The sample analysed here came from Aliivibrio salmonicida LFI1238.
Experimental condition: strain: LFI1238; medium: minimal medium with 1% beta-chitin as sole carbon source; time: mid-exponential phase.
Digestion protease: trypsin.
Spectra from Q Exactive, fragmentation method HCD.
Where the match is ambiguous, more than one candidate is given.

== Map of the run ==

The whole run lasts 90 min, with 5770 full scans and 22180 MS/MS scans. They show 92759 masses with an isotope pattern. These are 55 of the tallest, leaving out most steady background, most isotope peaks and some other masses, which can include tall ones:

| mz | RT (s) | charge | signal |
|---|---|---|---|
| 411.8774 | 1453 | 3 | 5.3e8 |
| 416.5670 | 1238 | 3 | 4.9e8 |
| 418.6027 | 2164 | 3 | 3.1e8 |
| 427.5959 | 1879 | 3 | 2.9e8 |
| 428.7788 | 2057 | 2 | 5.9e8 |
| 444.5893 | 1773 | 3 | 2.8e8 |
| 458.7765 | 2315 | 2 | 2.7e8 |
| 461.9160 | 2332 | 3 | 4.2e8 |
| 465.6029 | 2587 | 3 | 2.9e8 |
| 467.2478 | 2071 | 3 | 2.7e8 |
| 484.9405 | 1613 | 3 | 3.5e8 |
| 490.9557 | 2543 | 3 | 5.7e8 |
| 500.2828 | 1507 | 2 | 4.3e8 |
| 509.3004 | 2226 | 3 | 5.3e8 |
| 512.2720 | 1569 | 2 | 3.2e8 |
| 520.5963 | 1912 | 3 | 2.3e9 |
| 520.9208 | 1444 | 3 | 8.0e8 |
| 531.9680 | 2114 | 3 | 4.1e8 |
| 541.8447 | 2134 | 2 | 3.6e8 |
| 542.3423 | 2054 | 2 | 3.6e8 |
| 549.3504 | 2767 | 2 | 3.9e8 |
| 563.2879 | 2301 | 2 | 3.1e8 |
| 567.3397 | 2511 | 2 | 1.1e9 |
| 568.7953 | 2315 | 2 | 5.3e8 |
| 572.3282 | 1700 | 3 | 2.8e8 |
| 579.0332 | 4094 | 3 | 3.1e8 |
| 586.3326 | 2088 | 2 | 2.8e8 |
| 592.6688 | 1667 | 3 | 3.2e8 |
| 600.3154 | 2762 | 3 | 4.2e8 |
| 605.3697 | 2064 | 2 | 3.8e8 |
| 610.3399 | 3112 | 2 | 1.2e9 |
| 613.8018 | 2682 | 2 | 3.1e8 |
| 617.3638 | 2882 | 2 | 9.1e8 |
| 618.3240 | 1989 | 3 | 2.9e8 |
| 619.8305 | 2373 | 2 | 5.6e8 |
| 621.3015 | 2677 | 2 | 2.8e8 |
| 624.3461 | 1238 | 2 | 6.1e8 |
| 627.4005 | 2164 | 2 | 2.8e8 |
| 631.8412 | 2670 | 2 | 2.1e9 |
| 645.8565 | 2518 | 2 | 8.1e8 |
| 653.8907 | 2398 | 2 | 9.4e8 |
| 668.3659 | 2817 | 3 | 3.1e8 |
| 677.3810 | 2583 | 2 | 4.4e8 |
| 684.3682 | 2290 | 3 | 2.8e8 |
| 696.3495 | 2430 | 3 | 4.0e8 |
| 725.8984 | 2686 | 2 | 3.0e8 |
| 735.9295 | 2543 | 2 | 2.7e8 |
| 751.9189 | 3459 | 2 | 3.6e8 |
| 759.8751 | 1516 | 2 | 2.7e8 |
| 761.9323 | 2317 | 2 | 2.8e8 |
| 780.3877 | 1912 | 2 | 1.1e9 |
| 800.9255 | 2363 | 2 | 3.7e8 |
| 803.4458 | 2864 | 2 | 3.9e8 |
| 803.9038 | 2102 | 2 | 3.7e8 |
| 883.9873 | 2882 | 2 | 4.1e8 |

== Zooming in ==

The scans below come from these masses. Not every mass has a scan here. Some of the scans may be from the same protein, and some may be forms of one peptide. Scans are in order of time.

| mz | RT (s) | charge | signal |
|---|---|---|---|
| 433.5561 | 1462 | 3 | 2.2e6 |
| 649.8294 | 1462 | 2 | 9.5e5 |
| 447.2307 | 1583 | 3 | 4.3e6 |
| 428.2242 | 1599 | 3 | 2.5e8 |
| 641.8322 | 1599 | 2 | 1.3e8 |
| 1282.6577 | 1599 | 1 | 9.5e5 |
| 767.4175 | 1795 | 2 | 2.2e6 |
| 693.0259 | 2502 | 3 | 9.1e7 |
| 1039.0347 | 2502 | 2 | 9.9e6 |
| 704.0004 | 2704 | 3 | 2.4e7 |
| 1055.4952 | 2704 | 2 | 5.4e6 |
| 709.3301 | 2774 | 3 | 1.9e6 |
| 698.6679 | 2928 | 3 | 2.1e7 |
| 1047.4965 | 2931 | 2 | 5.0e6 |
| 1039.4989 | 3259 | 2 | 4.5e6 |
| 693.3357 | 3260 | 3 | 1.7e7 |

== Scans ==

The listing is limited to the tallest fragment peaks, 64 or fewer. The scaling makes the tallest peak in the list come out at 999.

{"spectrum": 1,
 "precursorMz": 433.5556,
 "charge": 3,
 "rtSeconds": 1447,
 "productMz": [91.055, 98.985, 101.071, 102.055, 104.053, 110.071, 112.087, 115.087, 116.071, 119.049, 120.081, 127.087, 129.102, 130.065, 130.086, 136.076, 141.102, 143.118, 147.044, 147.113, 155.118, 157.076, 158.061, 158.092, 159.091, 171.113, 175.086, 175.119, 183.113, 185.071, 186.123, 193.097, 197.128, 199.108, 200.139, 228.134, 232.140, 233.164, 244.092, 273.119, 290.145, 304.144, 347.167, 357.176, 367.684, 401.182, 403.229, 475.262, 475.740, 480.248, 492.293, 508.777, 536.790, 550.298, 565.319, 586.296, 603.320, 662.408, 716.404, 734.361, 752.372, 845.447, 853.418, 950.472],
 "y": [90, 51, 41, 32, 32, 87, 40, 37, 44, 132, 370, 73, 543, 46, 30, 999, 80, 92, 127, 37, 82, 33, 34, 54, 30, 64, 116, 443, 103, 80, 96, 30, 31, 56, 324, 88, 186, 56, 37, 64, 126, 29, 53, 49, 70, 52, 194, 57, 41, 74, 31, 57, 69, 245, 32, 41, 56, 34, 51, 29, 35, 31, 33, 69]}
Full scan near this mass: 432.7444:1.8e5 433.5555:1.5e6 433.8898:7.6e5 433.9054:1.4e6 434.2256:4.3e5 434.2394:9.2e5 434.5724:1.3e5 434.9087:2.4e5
Leading candidate: YGKPTW(ox)FIDR (90%)
Fragment matches:
136.076: imm. Y
175.119: y1
120.081: imm. F
550.298: y4
403.229: y3
290.145: y2
186.123: internal GK
367.684: y5-H2O++
950.472: y7
273.119: y2-NH3
171.113: internal PT-CO
199.108: internal PT
158.092: y1-NH3
401.182: internal PTW(ox)
475.740: y7++
112.087: imm. R-NH3
752.372: y5
853.418: y6
159.091: imm. W
193.097: a2
734.361: y5-H2O

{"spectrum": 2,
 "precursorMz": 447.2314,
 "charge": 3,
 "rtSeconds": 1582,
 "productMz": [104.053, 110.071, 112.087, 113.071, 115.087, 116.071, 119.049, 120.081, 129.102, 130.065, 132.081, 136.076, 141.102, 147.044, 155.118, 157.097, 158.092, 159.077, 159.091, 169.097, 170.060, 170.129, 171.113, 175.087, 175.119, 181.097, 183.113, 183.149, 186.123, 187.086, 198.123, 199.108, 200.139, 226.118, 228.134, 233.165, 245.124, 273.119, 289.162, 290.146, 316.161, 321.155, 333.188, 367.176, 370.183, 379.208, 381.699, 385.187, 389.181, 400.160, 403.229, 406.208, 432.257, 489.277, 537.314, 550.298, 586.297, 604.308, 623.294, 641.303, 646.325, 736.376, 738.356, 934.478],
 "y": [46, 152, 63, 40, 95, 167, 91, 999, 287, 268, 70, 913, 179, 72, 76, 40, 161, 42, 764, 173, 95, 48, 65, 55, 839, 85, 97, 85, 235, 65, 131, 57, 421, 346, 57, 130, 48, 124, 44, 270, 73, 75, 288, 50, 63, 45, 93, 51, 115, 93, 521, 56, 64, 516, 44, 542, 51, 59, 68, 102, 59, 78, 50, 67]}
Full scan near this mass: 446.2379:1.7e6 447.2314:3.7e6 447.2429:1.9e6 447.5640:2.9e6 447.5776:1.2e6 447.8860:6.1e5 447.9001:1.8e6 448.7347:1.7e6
Leading candidate: (cam)-YGKPTWFIDR (45%) / YGK(cam)PTWFIDR (25%)
The peaks do not settle the modification site.
Fragment matches, assuming the first:
120.081: imm. F
136.076: imm. Y
175.119: y1
159.091: imm. W
550.298: y4
403.229: y3
290.146: y2
186.123: internal GK
158.092: y1-NH3
273.119: y2-NH3
389.181: b3-NH3
181.097: internal PT-H2O
736.376: y5
934.478: y7
171.113: internal PT-CO
112.087: imm. R-NH3
604.308: b5
199.108: internal PT
406.208: b3
586.297: b5-H2O
385.187: internal PTW
367.176: internal PTW-H2O

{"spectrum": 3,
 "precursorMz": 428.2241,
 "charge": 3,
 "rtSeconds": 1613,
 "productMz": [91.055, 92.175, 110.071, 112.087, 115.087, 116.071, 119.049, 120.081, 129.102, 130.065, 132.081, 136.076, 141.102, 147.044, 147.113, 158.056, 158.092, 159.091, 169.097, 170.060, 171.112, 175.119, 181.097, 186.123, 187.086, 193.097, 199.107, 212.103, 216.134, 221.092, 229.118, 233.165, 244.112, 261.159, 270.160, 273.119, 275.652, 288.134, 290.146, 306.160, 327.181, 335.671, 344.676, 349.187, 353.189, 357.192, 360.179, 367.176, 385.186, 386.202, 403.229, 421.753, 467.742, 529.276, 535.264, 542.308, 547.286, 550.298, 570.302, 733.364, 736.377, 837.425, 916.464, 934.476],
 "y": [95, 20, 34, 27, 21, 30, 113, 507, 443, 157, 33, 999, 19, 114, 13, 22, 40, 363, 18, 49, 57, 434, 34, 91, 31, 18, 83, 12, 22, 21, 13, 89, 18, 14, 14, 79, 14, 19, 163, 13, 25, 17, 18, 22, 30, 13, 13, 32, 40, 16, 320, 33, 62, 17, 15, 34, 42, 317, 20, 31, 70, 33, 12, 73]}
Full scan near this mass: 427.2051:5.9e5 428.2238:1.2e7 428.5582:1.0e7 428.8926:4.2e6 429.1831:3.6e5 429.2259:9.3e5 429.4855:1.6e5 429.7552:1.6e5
Relative to scan 1, the neutral mass is about 15.99 Da lighter. Recurring here: that scan's y1, y2, y3 and y4. Shifted by that mass, divided by the ion's charge: scan 1's y5 to 736.377, y6 to 837.425, y7 to 934.476, y7++ to 467.742.
Leading candidate: YGKPTWFIDR (99%)
Fragment matches:
136.076: imm. Y
120.081: imm. F
175.119: y1
159.091: imm. W
403.229: y3
550.298: y4
290.146: y2
186.123: internal GK
233.165: internal FI-CO
199.107: internal PT
273.119: y2-NH3
934.476: y7
736.377: y5
467.742: y7++
171.112: internal PT-CO
547.286: b5
158.092: y1-NH3
385.186: internal PTW
181.097: internal PT-H2O
837.425: y6
367.176: internal PTW-H2O
733.364: b6
112.087: imm. R-NH3
349.187: b3
221.092: b2
288.134: internal TW
193.097: a2
529.276: b5-H2O
386.202: y3-NH3
275.652: y4++
261.159: internal FI
360.179: y5-NH3++
229.118: internal ID
916.464: y7-H2O

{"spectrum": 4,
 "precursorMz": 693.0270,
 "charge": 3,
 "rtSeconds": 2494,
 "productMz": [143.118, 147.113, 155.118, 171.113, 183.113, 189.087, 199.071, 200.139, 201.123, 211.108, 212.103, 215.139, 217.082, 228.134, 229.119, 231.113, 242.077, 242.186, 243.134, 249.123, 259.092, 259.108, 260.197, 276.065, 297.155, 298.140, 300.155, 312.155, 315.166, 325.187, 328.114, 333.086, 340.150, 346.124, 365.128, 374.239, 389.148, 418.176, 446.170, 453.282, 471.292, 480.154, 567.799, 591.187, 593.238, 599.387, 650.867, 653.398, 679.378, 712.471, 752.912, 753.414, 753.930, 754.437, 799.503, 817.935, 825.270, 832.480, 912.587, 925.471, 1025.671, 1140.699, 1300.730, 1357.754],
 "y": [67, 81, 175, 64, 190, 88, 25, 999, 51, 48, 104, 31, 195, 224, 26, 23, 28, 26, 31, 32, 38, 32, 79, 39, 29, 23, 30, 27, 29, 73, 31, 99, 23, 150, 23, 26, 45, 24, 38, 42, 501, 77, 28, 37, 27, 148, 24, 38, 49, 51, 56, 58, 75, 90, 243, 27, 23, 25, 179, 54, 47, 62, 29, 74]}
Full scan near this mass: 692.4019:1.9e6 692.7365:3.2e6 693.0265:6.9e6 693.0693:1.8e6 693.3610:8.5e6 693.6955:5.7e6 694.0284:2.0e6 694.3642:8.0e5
Leading candidate: NISEEFGC(cam)DIISLKPNIK (99%)
Fragment matches:
200.139: a2
471.292: y4
799.503: y7
228.134: b2
217.082: internal SE
183.113: internal IS-H2O
912.587: y8
346.124: internal SEE
599.387: y5
212.103: internal PN
333.086: internal GC(cam)D
189.087: internal SE-CO
147.113: y1
260.197: y2
480.154: internal FGC(cam)D
1357.754: y12
325.187: internal PNI
1140.699: y10
753.414: y13++ iso1
752.912: y13++
925.471: y16++
201.123: internal IS
712.471: y6
679.378: y12++
211.108: b2-NH3
1025.671: y9
389.148: internal C(cam)DI
453.282: y4-H2O
276.065: internal C(cam)D
446.170: internal GC(cam)DI
259.092: internal EE
328.114: internal SEE-H2O
297.155: b3-H2O
315.166: b3
1300.730: y11
374.239: y3
229.119: internal DI
242.186: y2-H2O
199.071: internal SE-H2O
650.867: y11++
365.128: internal FGC(cam)
298.140: b3-NH3

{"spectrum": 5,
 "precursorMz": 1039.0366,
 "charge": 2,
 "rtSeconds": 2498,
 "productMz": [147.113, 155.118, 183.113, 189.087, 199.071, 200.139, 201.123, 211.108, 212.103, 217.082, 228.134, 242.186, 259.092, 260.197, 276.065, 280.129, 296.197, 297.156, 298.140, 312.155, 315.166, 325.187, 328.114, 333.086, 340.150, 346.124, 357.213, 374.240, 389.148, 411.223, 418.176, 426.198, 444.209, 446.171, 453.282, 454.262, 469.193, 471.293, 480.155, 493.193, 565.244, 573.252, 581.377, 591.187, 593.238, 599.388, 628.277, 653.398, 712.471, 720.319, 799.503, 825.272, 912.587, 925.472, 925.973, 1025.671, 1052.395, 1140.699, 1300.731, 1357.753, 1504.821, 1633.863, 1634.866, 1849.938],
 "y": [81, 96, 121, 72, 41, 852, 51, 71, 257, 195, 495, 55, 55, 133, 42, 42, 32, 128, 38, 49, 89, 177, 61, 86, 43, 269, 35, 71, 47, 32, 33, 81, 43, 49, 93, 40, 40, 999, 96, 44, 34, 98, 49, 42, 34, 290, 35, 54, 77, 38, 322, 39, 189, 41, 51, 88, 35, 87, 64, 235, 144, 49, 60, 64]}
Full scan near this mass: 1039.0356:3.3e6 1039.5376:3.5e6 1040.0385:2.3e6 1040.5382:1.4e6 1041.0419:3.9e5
Same neutral mass as scan 4, at another charge and at about the same time. The peaks in common include scan 4's y6, y7, y8, y9, y10, y11, y12 and y16++.
Leading candidate: NISEEFGC(cam)DIISLKPNIK (99%)
Fragment matches:
471.293: y4
200.139: a2
228.134: b2
799.503: y7
599.388: y5
346.124: internal SEE
212.103: internal PN
1357.753: y12
217.082: internal SE
912.587: y8
325.187: internal PNI
1504.821: y13
260.197: y2
297.156: b3-H2O
183.113: internal IS-H2O
573.252: b5
480.155: internal FGC(cam)D
453.282: y4-H2O
315.166: b3
1025.671: y9
1140.699: y10
333.086: internal GC(cam)D
426.198: b4-H2O
147.113: y1
712.471: y6
189.087: internal SE-CO
211.108: b2-NH3
374.240: y3
1849.938: y16
1300.731: y11
328.114: internal SEE-H2O
1634.866: y14 iso1
242.186: y2-H2O
259.092: internal EE
201.123: internal IS
925.973: y16++ iso1
1633.863: y14
446.171: internal GC(cam)DI
389.148: internal C(cam)DI
493.193: internal SEEF
444.209: b4
276.065: internal C(cam)D
199.071: internal SE-H2O
925.472: y16++
454.262: y4-NH3
720.319: b6
298.140: b3-NH3
357.213: y3-NH3
1052.395: b9

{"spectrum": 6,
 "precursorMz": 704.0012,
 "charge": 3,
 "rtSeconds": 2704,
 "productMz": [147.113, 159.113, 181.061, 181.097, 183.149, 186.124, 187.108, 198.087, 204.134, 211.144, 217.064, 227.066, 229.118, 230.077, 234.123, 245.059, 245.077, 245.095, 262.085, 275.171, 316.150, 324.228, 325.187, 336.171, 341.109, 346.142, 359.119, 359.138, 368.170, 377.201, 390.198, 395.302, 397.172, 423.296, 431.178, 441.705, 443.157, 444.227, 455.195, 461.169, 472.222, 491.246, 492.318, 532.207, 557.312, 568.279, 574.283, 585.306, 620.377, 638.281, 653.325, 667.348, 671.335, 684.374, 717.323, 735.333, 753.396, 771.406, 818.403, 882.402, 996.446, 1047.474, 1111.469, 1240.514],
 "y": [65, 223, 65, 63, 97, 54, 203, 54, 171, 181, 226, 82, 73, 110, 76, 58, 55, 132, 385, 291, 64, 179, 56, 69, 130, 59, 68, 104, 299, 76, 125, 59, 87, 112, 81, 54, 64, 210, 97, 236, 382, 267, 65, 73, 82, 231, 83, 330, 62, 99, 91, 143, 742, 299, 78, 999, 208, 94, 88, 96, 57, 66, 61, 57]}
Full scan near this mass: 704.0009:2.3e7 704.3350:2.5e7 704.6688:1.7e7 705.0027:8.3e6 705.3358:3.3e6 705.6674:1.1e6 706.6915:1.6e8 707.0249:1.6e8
Leading candidate: M(ox)NPLLVSVEDNFPM(ox)TDAGK (99%)
Fragment matches:
735.333: y7
671.335: y7-CH4SO
262.085: b2
472.222: b4
585.306: b5
368.170: y7++
684.374: b6
275.171: y3
491.246: y5
461.169: internal PM(ox)TD
568.279: b5-NH3
444.227: a4
753.396: b7-H2O
187.108: y2-NH3
211.144: internal PL
324.228: internal PLL
204.134: y2
667.348: b6-NH3
245.095: internal PM(ox)
341.109: internal EDN-H2O
390.198: y4
423.296: internal PLLV
230.077: internal DN
359.138: b3
638.281: y6
183.149: internal PL-CO
455.195: b4-NH3
882.402: y8
771.406: b7
818.403: y8-CH4SO
574.283: y6-CH4SO
227.066: internal ED-H2O
557.312: a5
431.178: internal SVED
717.323: y7-H2O
229.118: internal VE
532.207: internal PM(ox)TDA
336.171: y7-CH4SO++
359.119: internal EDN
1047.474: y10-CH4SO
147.113: y1
316.150: internal SVE
620.377: b6-CH4SO
1111.469: y10
346.142: internal PM(ox)T
245.059: b2-NH3
1240.514: y11
996.446: y9
325.187: internal NPL
245.077: internal ED
186.124: y2-H2O
441.705: y8++
198.087: b2-CH4SO

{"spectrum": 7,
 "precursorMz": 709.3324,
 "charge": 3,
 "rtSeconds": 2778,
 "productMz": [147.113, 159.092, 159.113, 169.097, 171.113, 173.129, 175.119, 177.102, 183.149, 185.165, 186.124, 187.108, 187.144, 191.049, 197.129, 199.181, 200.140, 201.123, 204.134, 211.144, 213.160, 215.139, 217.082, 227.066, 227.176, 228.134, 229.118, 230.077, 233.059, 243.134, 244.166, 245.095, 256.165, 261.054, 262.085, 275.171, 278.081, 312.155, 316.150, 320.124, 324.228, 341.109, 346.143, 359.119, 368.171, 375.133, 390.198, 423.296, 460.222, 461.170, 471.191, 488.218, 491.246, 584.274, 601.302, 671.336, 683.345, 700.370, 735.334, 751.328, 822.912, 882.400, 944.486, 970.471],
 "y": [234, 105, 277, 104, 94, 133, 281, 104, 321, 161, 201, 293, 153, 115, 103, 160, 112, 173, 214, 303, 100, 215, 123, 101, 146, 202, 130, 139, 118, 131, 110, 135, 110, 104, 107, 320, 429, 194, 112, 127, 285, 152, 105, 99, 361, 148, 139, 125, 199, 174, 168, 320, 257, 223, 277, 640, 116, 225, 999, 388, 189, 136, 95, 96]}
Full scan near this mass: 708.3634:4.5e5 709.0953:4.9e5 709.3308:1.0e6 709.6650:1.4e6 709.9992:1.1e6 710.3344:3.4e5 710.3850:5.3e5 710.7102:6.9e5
Relative to scan 6, the neutral mass is about 15.99 Da heavier. Shared peaks include scan 6's y1, y2, y3, y4, y5, y7, y7++ and y8. Shifted by that mass: scan 6's b2 to 278.081, b3 to 375.133, b4 to 488.218, b5 to 601.302, b6 to 700.370.
Leading candidate: M(diox)NPLLVSVEDNFPM(ox)TDAGK (85%)
Fragment matches:
735.334: y7
671.336: y7-CH4SO
278.081: b2
368.171: y7++
275.171: y3
488.218: b4
187.108: y2-NH3
324.228: internal PLL
601.302: b5
491.246: y5
147.113: y1
700.370: b6
584.274: b5-NH3
204.134: y2
186.124: y2-H2O
460.222: a4
461.170: internal PM(ox)TD
471.191: b4-NH3
341.109: internal EDN-H2O
375.133: b3
390.198: y4
882.400: y8
423.296: internal PLLV
683.345: b6-NH3
316.150: internal SVE
346.143: internal PM(ox)T
261.054: b2-NH3
359.119: internal EDN

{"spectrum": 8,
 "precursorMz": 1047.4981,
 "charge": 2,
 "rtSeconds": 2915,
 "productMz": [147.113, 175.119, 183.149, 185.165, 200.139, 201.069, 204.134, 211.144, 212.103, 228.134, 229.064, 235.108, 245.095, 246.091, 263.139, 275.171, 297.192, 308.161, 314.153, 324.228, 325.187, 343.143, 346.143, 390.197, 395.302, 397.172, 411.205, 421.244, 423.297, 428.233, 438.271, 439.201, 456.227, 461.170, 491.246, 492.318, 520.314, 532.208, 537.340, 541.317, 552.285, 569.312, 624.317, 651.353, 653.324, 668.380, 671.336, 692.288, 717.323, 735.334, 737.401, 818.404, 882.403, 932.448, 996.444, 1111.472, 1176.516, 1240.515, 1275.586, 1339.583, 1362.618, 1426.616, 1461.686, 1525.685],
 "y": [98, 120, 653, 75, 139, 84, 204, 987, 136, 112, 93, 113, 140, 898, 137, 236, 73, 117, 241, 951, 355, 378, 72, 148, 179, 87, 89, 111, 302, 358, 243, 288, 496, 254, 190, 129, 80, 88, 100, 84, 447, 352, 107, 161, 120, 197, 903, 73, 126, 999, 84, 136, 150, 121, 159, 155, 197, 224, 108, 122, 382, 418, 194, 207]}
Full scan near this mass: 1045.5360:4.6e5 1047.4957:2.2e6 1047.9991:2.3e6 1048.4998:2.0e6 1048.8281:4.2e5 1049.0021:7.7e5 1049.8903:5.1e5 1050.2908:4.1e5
Compared with scan 6, this peptide measures about 16.00 Da lighter. Recurring here: scan 6's y3, y4, y5, y7, y8, y9, y10 and y11. Shifted by that mass: scan 6's b2 to 246.091, b3 to 343.143, b4 to 456.227, b5 to 569.312, b6 to 668.380.
Leading candidate: MNPLLVSVEDNFPM(ox)TDAGK (98%)
Fragment matches:
735.334: y7
211.144: internal PL
324.228: internal PLL
671.336: y7-CH4SO
246.091: b2
183.149: internal PL-CO
456.227: b4
552.285: b5-NH3
1426.616: y13
1362.618: y13-CH4SO
343.143: b3
428.233: a4
325.187: internal NPL
569.312: b5
423.297: internal PLLV
439.201: b4-NH3
461.170: internal PM(ox)TD
438.271: internal NPLL
275.171: y3
1240.515: y11
1525.685: y14
204.134: y2
1176.516: y11-CH4SO
668.380: b6
1461.686: y14-CH4SO
491.246: y5
651.353: b6-NH3
996.444: y9
1111.472: y10
882.403: y8
390.197: y4
245.095: internal PM(ox)
818.404: y8-CH4SO
212.103: internal NP
717.323: y7-H2O
1339.583: y12
932.448: y9-CH4SO
1275.586: y12-CH4SO
147.113: y1
229.064: b2-NH3
532.208: internal PM(ox)TDA
737.401: b7-H2O
541.317: a5
346.143: internal PM(ox)T

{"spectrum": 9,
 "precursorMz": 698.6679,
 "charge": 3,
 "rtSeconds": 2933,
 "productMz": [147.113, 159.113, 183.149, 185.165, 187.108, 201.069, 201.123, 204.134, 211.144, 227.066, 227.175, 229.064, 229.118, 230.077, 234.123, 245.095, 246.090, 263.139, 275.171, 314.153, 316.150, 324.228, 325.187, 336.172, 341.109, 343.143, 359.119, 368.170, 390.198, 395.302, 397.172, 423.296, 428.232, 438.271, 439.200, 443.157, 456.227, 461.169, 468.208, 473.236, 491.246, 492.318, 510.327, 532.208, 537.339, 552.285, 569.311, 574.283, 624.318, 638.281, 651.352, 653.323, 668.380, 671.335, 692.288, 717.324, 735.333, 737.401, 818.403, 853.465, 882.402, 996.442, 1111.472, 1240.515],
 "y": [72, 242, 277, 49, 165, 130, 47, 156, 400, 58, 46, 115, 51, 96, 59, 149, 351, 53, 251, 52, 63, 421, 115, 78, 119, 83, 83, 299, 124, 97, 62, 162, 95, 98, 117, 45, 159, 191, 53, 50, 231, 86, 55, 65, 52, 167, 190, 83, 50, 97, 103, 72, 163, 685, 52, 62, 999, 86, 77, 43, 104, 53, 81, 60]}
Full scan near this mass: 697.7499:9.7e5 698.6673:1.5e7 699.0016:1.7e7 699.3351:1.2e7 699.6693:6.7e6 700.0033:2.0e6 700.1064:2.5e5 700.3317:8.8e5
The same neutral mass as scan 8, at another charge and at about the same time. The peaks in common include scan 8's y3, y4, y5, y7, y8, y9, y10 and y11.
Leading candidate: MNPLLVSVEDNFPM(ox)TDAGK (99%)
Fragment matches:
735.333: y7
671.335: y7-CH4SO
324.228: internal PLL
211.144: internal PL
246.090: b2
368.170: y7++
183.149: internal PL-CO
275.171: y3
491.246: y5
461.169: internal PM(ox)TD
569.311: b5
552.285: b5-NH3
187.108: y2-NH3
668.380: b6
423.296: internal PLLV
456.227: b4
204.134: y2
245.095: internal PM(ox)
390.198: y4
341.109: internal EDN-H2O
439.200: b4-NH3
229.064: b2-NH3
325.187: internal NPL
882.402: y8
651.352: b6-NH3
438.271: internal NPLL
638.281: y6
230.077: internal DN
428.232: a4
737.401: b7-H2O
359.119: internal EDN
343.143: b3
574.283: y6-CH4SO
1111.472: y10
336.172: y7-CH4SO++
818.403: y8-CH4SO
147.113: y1
532.208: internal PM(ox)TDA
316.150: internal SVE
717.324: y7-H2O
1240.515: y11
510.327: internal PLLVS
996.442: y9
229.118: internal VE
473.236: y5-H2O
201.123: internal VE-CO
227.175: internal LL

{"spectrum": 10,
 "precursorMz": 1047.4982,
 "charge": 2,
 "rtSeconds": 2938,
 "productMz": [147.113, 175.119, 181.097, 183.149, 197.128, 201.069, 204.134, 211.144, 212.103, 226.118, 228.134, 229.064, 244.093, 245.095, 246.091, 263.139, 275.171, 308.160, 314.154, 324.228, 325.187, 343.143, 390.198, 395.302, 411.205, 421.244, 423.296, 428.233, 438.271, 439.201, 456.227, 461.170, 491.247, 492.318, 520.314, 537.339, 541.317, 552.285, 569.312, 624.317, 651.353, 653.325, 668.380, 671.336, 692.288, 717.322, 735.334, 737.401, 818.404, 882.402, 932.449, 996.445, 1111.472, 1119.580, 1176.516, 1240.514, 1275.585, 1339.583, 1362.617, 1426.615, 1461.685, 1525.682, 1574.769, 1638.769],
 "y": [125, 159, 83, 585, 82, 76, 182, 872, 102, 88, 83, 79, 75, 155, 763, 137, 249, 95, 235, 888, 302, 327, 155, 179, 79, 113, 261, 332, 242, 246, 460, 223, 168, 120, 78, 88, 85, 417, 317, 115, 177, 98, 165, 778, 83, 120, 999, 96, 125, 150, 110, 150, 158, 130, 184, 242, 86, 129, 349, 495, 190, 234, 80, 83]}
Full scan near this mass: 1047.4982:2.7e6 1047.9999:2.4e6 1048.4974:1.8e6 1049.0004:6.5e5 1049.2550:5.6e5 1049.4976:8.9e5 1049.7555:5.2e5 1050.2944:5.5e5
Same neutral mass as scan 9, in a different charge state and at about the same time. Shared peaks include that scan's y3, y4, y5, y7, y8, y9, y10 and y11.
Leading candidate: MNPLLVSVEDNFPM(ox)TDAGK (99%)
Fragment matches:
735.334: y7
324.228: internal PLL
211.144: internal PL
671.336: y7-CH4SO
246.091: b2
183.149: internal PL-CO
1426.615: y13
456.227: b4
552.285: b5-NH3
1362.617: y13-CH4SO
428.233: a4
343.143: b3
569.312: b5
325.187: internal NPL
423.296: internal PLLV
275.171: y3
439.201: b4-NH3
438.271: internal NPLL
1240.514: y11
1525.682: y14
461.170: internal PM(ox)TD
1461.685: y14-CH4SO
1176.516: y11-CH4SO
204.134: y2
651.353: b6-NH3
491.247: y5
668.380: b6
1111.472: y10
390.198: y4
245.095: internal PM(ox)
882.402: y8
996.445: y9
1339.583: y12
147.113: y1
818.404: y8-CH4SO
717.322: y7-H2O
932.449: y9-CH4SO
212.103: internal NP
737.401: b7-H2O
1275.585: y12-CH4SO
541.317: a5
1638.769: y15
1574.769: y15-CH4SO
229.064: b2-NH3
244.093: internal DAG

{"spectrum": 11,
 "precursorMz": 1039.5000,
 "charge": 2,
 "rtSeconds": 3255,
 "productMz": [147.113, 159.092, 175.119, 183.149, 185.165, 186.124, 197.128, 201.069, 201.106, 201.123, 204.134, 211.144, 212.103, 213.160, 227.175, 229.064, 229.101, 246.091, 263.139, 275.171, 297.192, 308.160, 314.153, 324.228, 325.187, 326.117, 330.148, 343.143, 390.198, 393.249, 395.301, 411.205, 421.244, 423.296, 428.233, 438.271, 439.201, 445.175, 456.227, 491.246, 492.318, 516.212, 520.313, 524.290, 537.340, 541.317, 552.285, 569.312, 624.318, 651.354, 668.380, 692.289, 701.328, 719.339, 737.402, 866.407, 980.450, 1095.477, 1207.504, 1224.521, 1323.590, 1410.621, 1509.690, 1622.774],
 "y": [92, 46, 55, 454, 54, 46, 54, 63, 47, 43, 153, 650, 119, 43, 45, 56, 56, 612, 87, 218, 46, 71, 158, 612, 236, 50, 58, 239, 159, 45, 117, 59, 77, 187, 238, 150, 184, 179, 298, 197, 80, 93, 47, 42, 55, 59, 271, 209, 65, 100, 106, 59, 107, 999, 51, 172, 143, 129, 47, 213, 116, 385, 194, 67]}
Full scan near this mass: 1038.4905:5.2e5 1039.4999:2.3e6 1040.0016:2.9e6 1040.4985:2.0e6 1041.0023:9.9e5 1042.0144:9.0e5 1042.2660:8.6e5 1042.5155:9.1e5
Against scan 8, the neutral mass is about 16.00 Da lighter. Shared peaks include that scan's b4, b5, b6, y1, y2, y3, y4 and y5. Moved by the same mass: scan 8's y7 to 719.339, y8 to 866.407, y9 to 980.450, y10 to 1095.477, y11 to 1224.521.
Leading candidate: MNPLLVSVEDNFPMTDAGK (99%)
Fragment matches:
719.339: y7
211.144: internal PL
246.091: b2
324.228: internal PLL
183.149: internal PL-CO
1410.621: y13
456.227: b4
552.285: b5-NH3
343.143: b3
428.233: a4
325.187: internal NPL
275.171: y3
1224.521: y11
569.312: b5
491.246: y5
1509.690: y14
423.296: internal PLLV
439.201: b4-NH3
445.175: internal PMTD
866.407: y8
390.198: y4
204.134: y2
438.271: internal NPLL
980.450: y9
1095.477: y10
212.103: internal NP
1323.590: y12
701.328: y7-H2O
668.380: b6
651.354: b6-NH3
516.212: internal PMTDA
147.113: y1
1622.774: y15
541.317: a5
330.148: internal PMT
229.101: internal PM
229.064: b2-NH3
185.165: internal LV-CO
737.402: b7-H2O
326.117: b3-NH3
201.106: internal PM-CO
1207.504: y11-NH3
186.124: y2-H2O
227.175: internal LL
213.160: internal LV

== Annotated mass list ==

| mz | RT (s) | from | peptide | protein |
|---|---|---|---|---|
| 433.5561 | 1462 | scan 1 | YGKPTW(ox)FIDR | Putative outer membrane protein (B6EPC2) |
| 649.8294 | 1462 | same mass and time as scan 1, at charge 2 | YGKPTW(ox)FIDR | Putative outer membrane protein (B6EPC2) |
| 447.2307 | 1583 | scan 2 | (cam)-YGKPTWFIDR (only a guess) | Putative outer membrane protein (B6EPC2), if the peptide is right |
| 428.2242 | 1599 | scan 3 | YGKPTWFIDR | Putative outer membrane protein (B6EPC2) |
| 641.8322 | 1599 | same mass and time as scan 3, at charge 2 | YGKPTWFIDR | Putative outer membrane protein (B6EPC2) |
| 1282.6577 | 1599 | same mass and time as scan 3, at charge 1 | YGKPTWFIDR | Putative outer membrane protein (B6EPC2) |
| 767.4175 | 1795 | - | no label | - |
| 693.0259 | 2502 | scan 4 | NISEEFGC(cam)DIISLKPNIK | Putative outer membrane protein (B6EPC2) |
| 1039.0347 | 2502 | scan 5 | NISEEFGC(cam)DIISLKPNIK | Putative outer membrane protein (B6EPC2) |
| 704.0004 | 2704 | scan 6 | M(ox)NPLLVSVEDNFPM(ox)TDAGK | Putative outer membrane protein (B6EPC2) |
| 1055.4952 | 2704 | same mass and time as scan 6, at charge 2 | M(ox)NPLLVSVEDNFPM(ox)TDAGK | Putative outer membrane protein (B6EPC2) |
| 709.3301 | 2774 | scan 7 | M(diox)NPLLVSVEDNFPM(ox)TDAGK | Putative outer membrane protein (B6EPC2) |
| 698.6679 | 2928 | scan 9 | MNPLLVSVEDNFPM(ox)TDAGK | Putative outer membrane protein (B6EPC2) |
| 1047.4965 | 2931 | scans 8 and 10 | MNPLLVSVEDNFPM(ox)TDAGK | Putative outer membrane protein (B6EPC2) |
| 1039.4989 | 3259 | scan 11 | MNPLLVSVEDNFPMTDAGK | Putative outer membrane protein (B6EPC2) |
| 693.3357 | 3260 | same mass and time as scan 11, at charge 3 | MNPLLVSVEDNFPMTDAGK | Putative outer membrane protein (B6EPC2) |

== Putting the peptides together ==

- Scans 1, 3, 4, 5, 6, 7, 8, 9, 10 and 11: 3 peptides of Putative outer membrane protein (VSAL_I0165, B6EPC2). These scans cover residues 86-104, 109-126 and 139-148 of its 367 residues. Scan 2 may belong here too.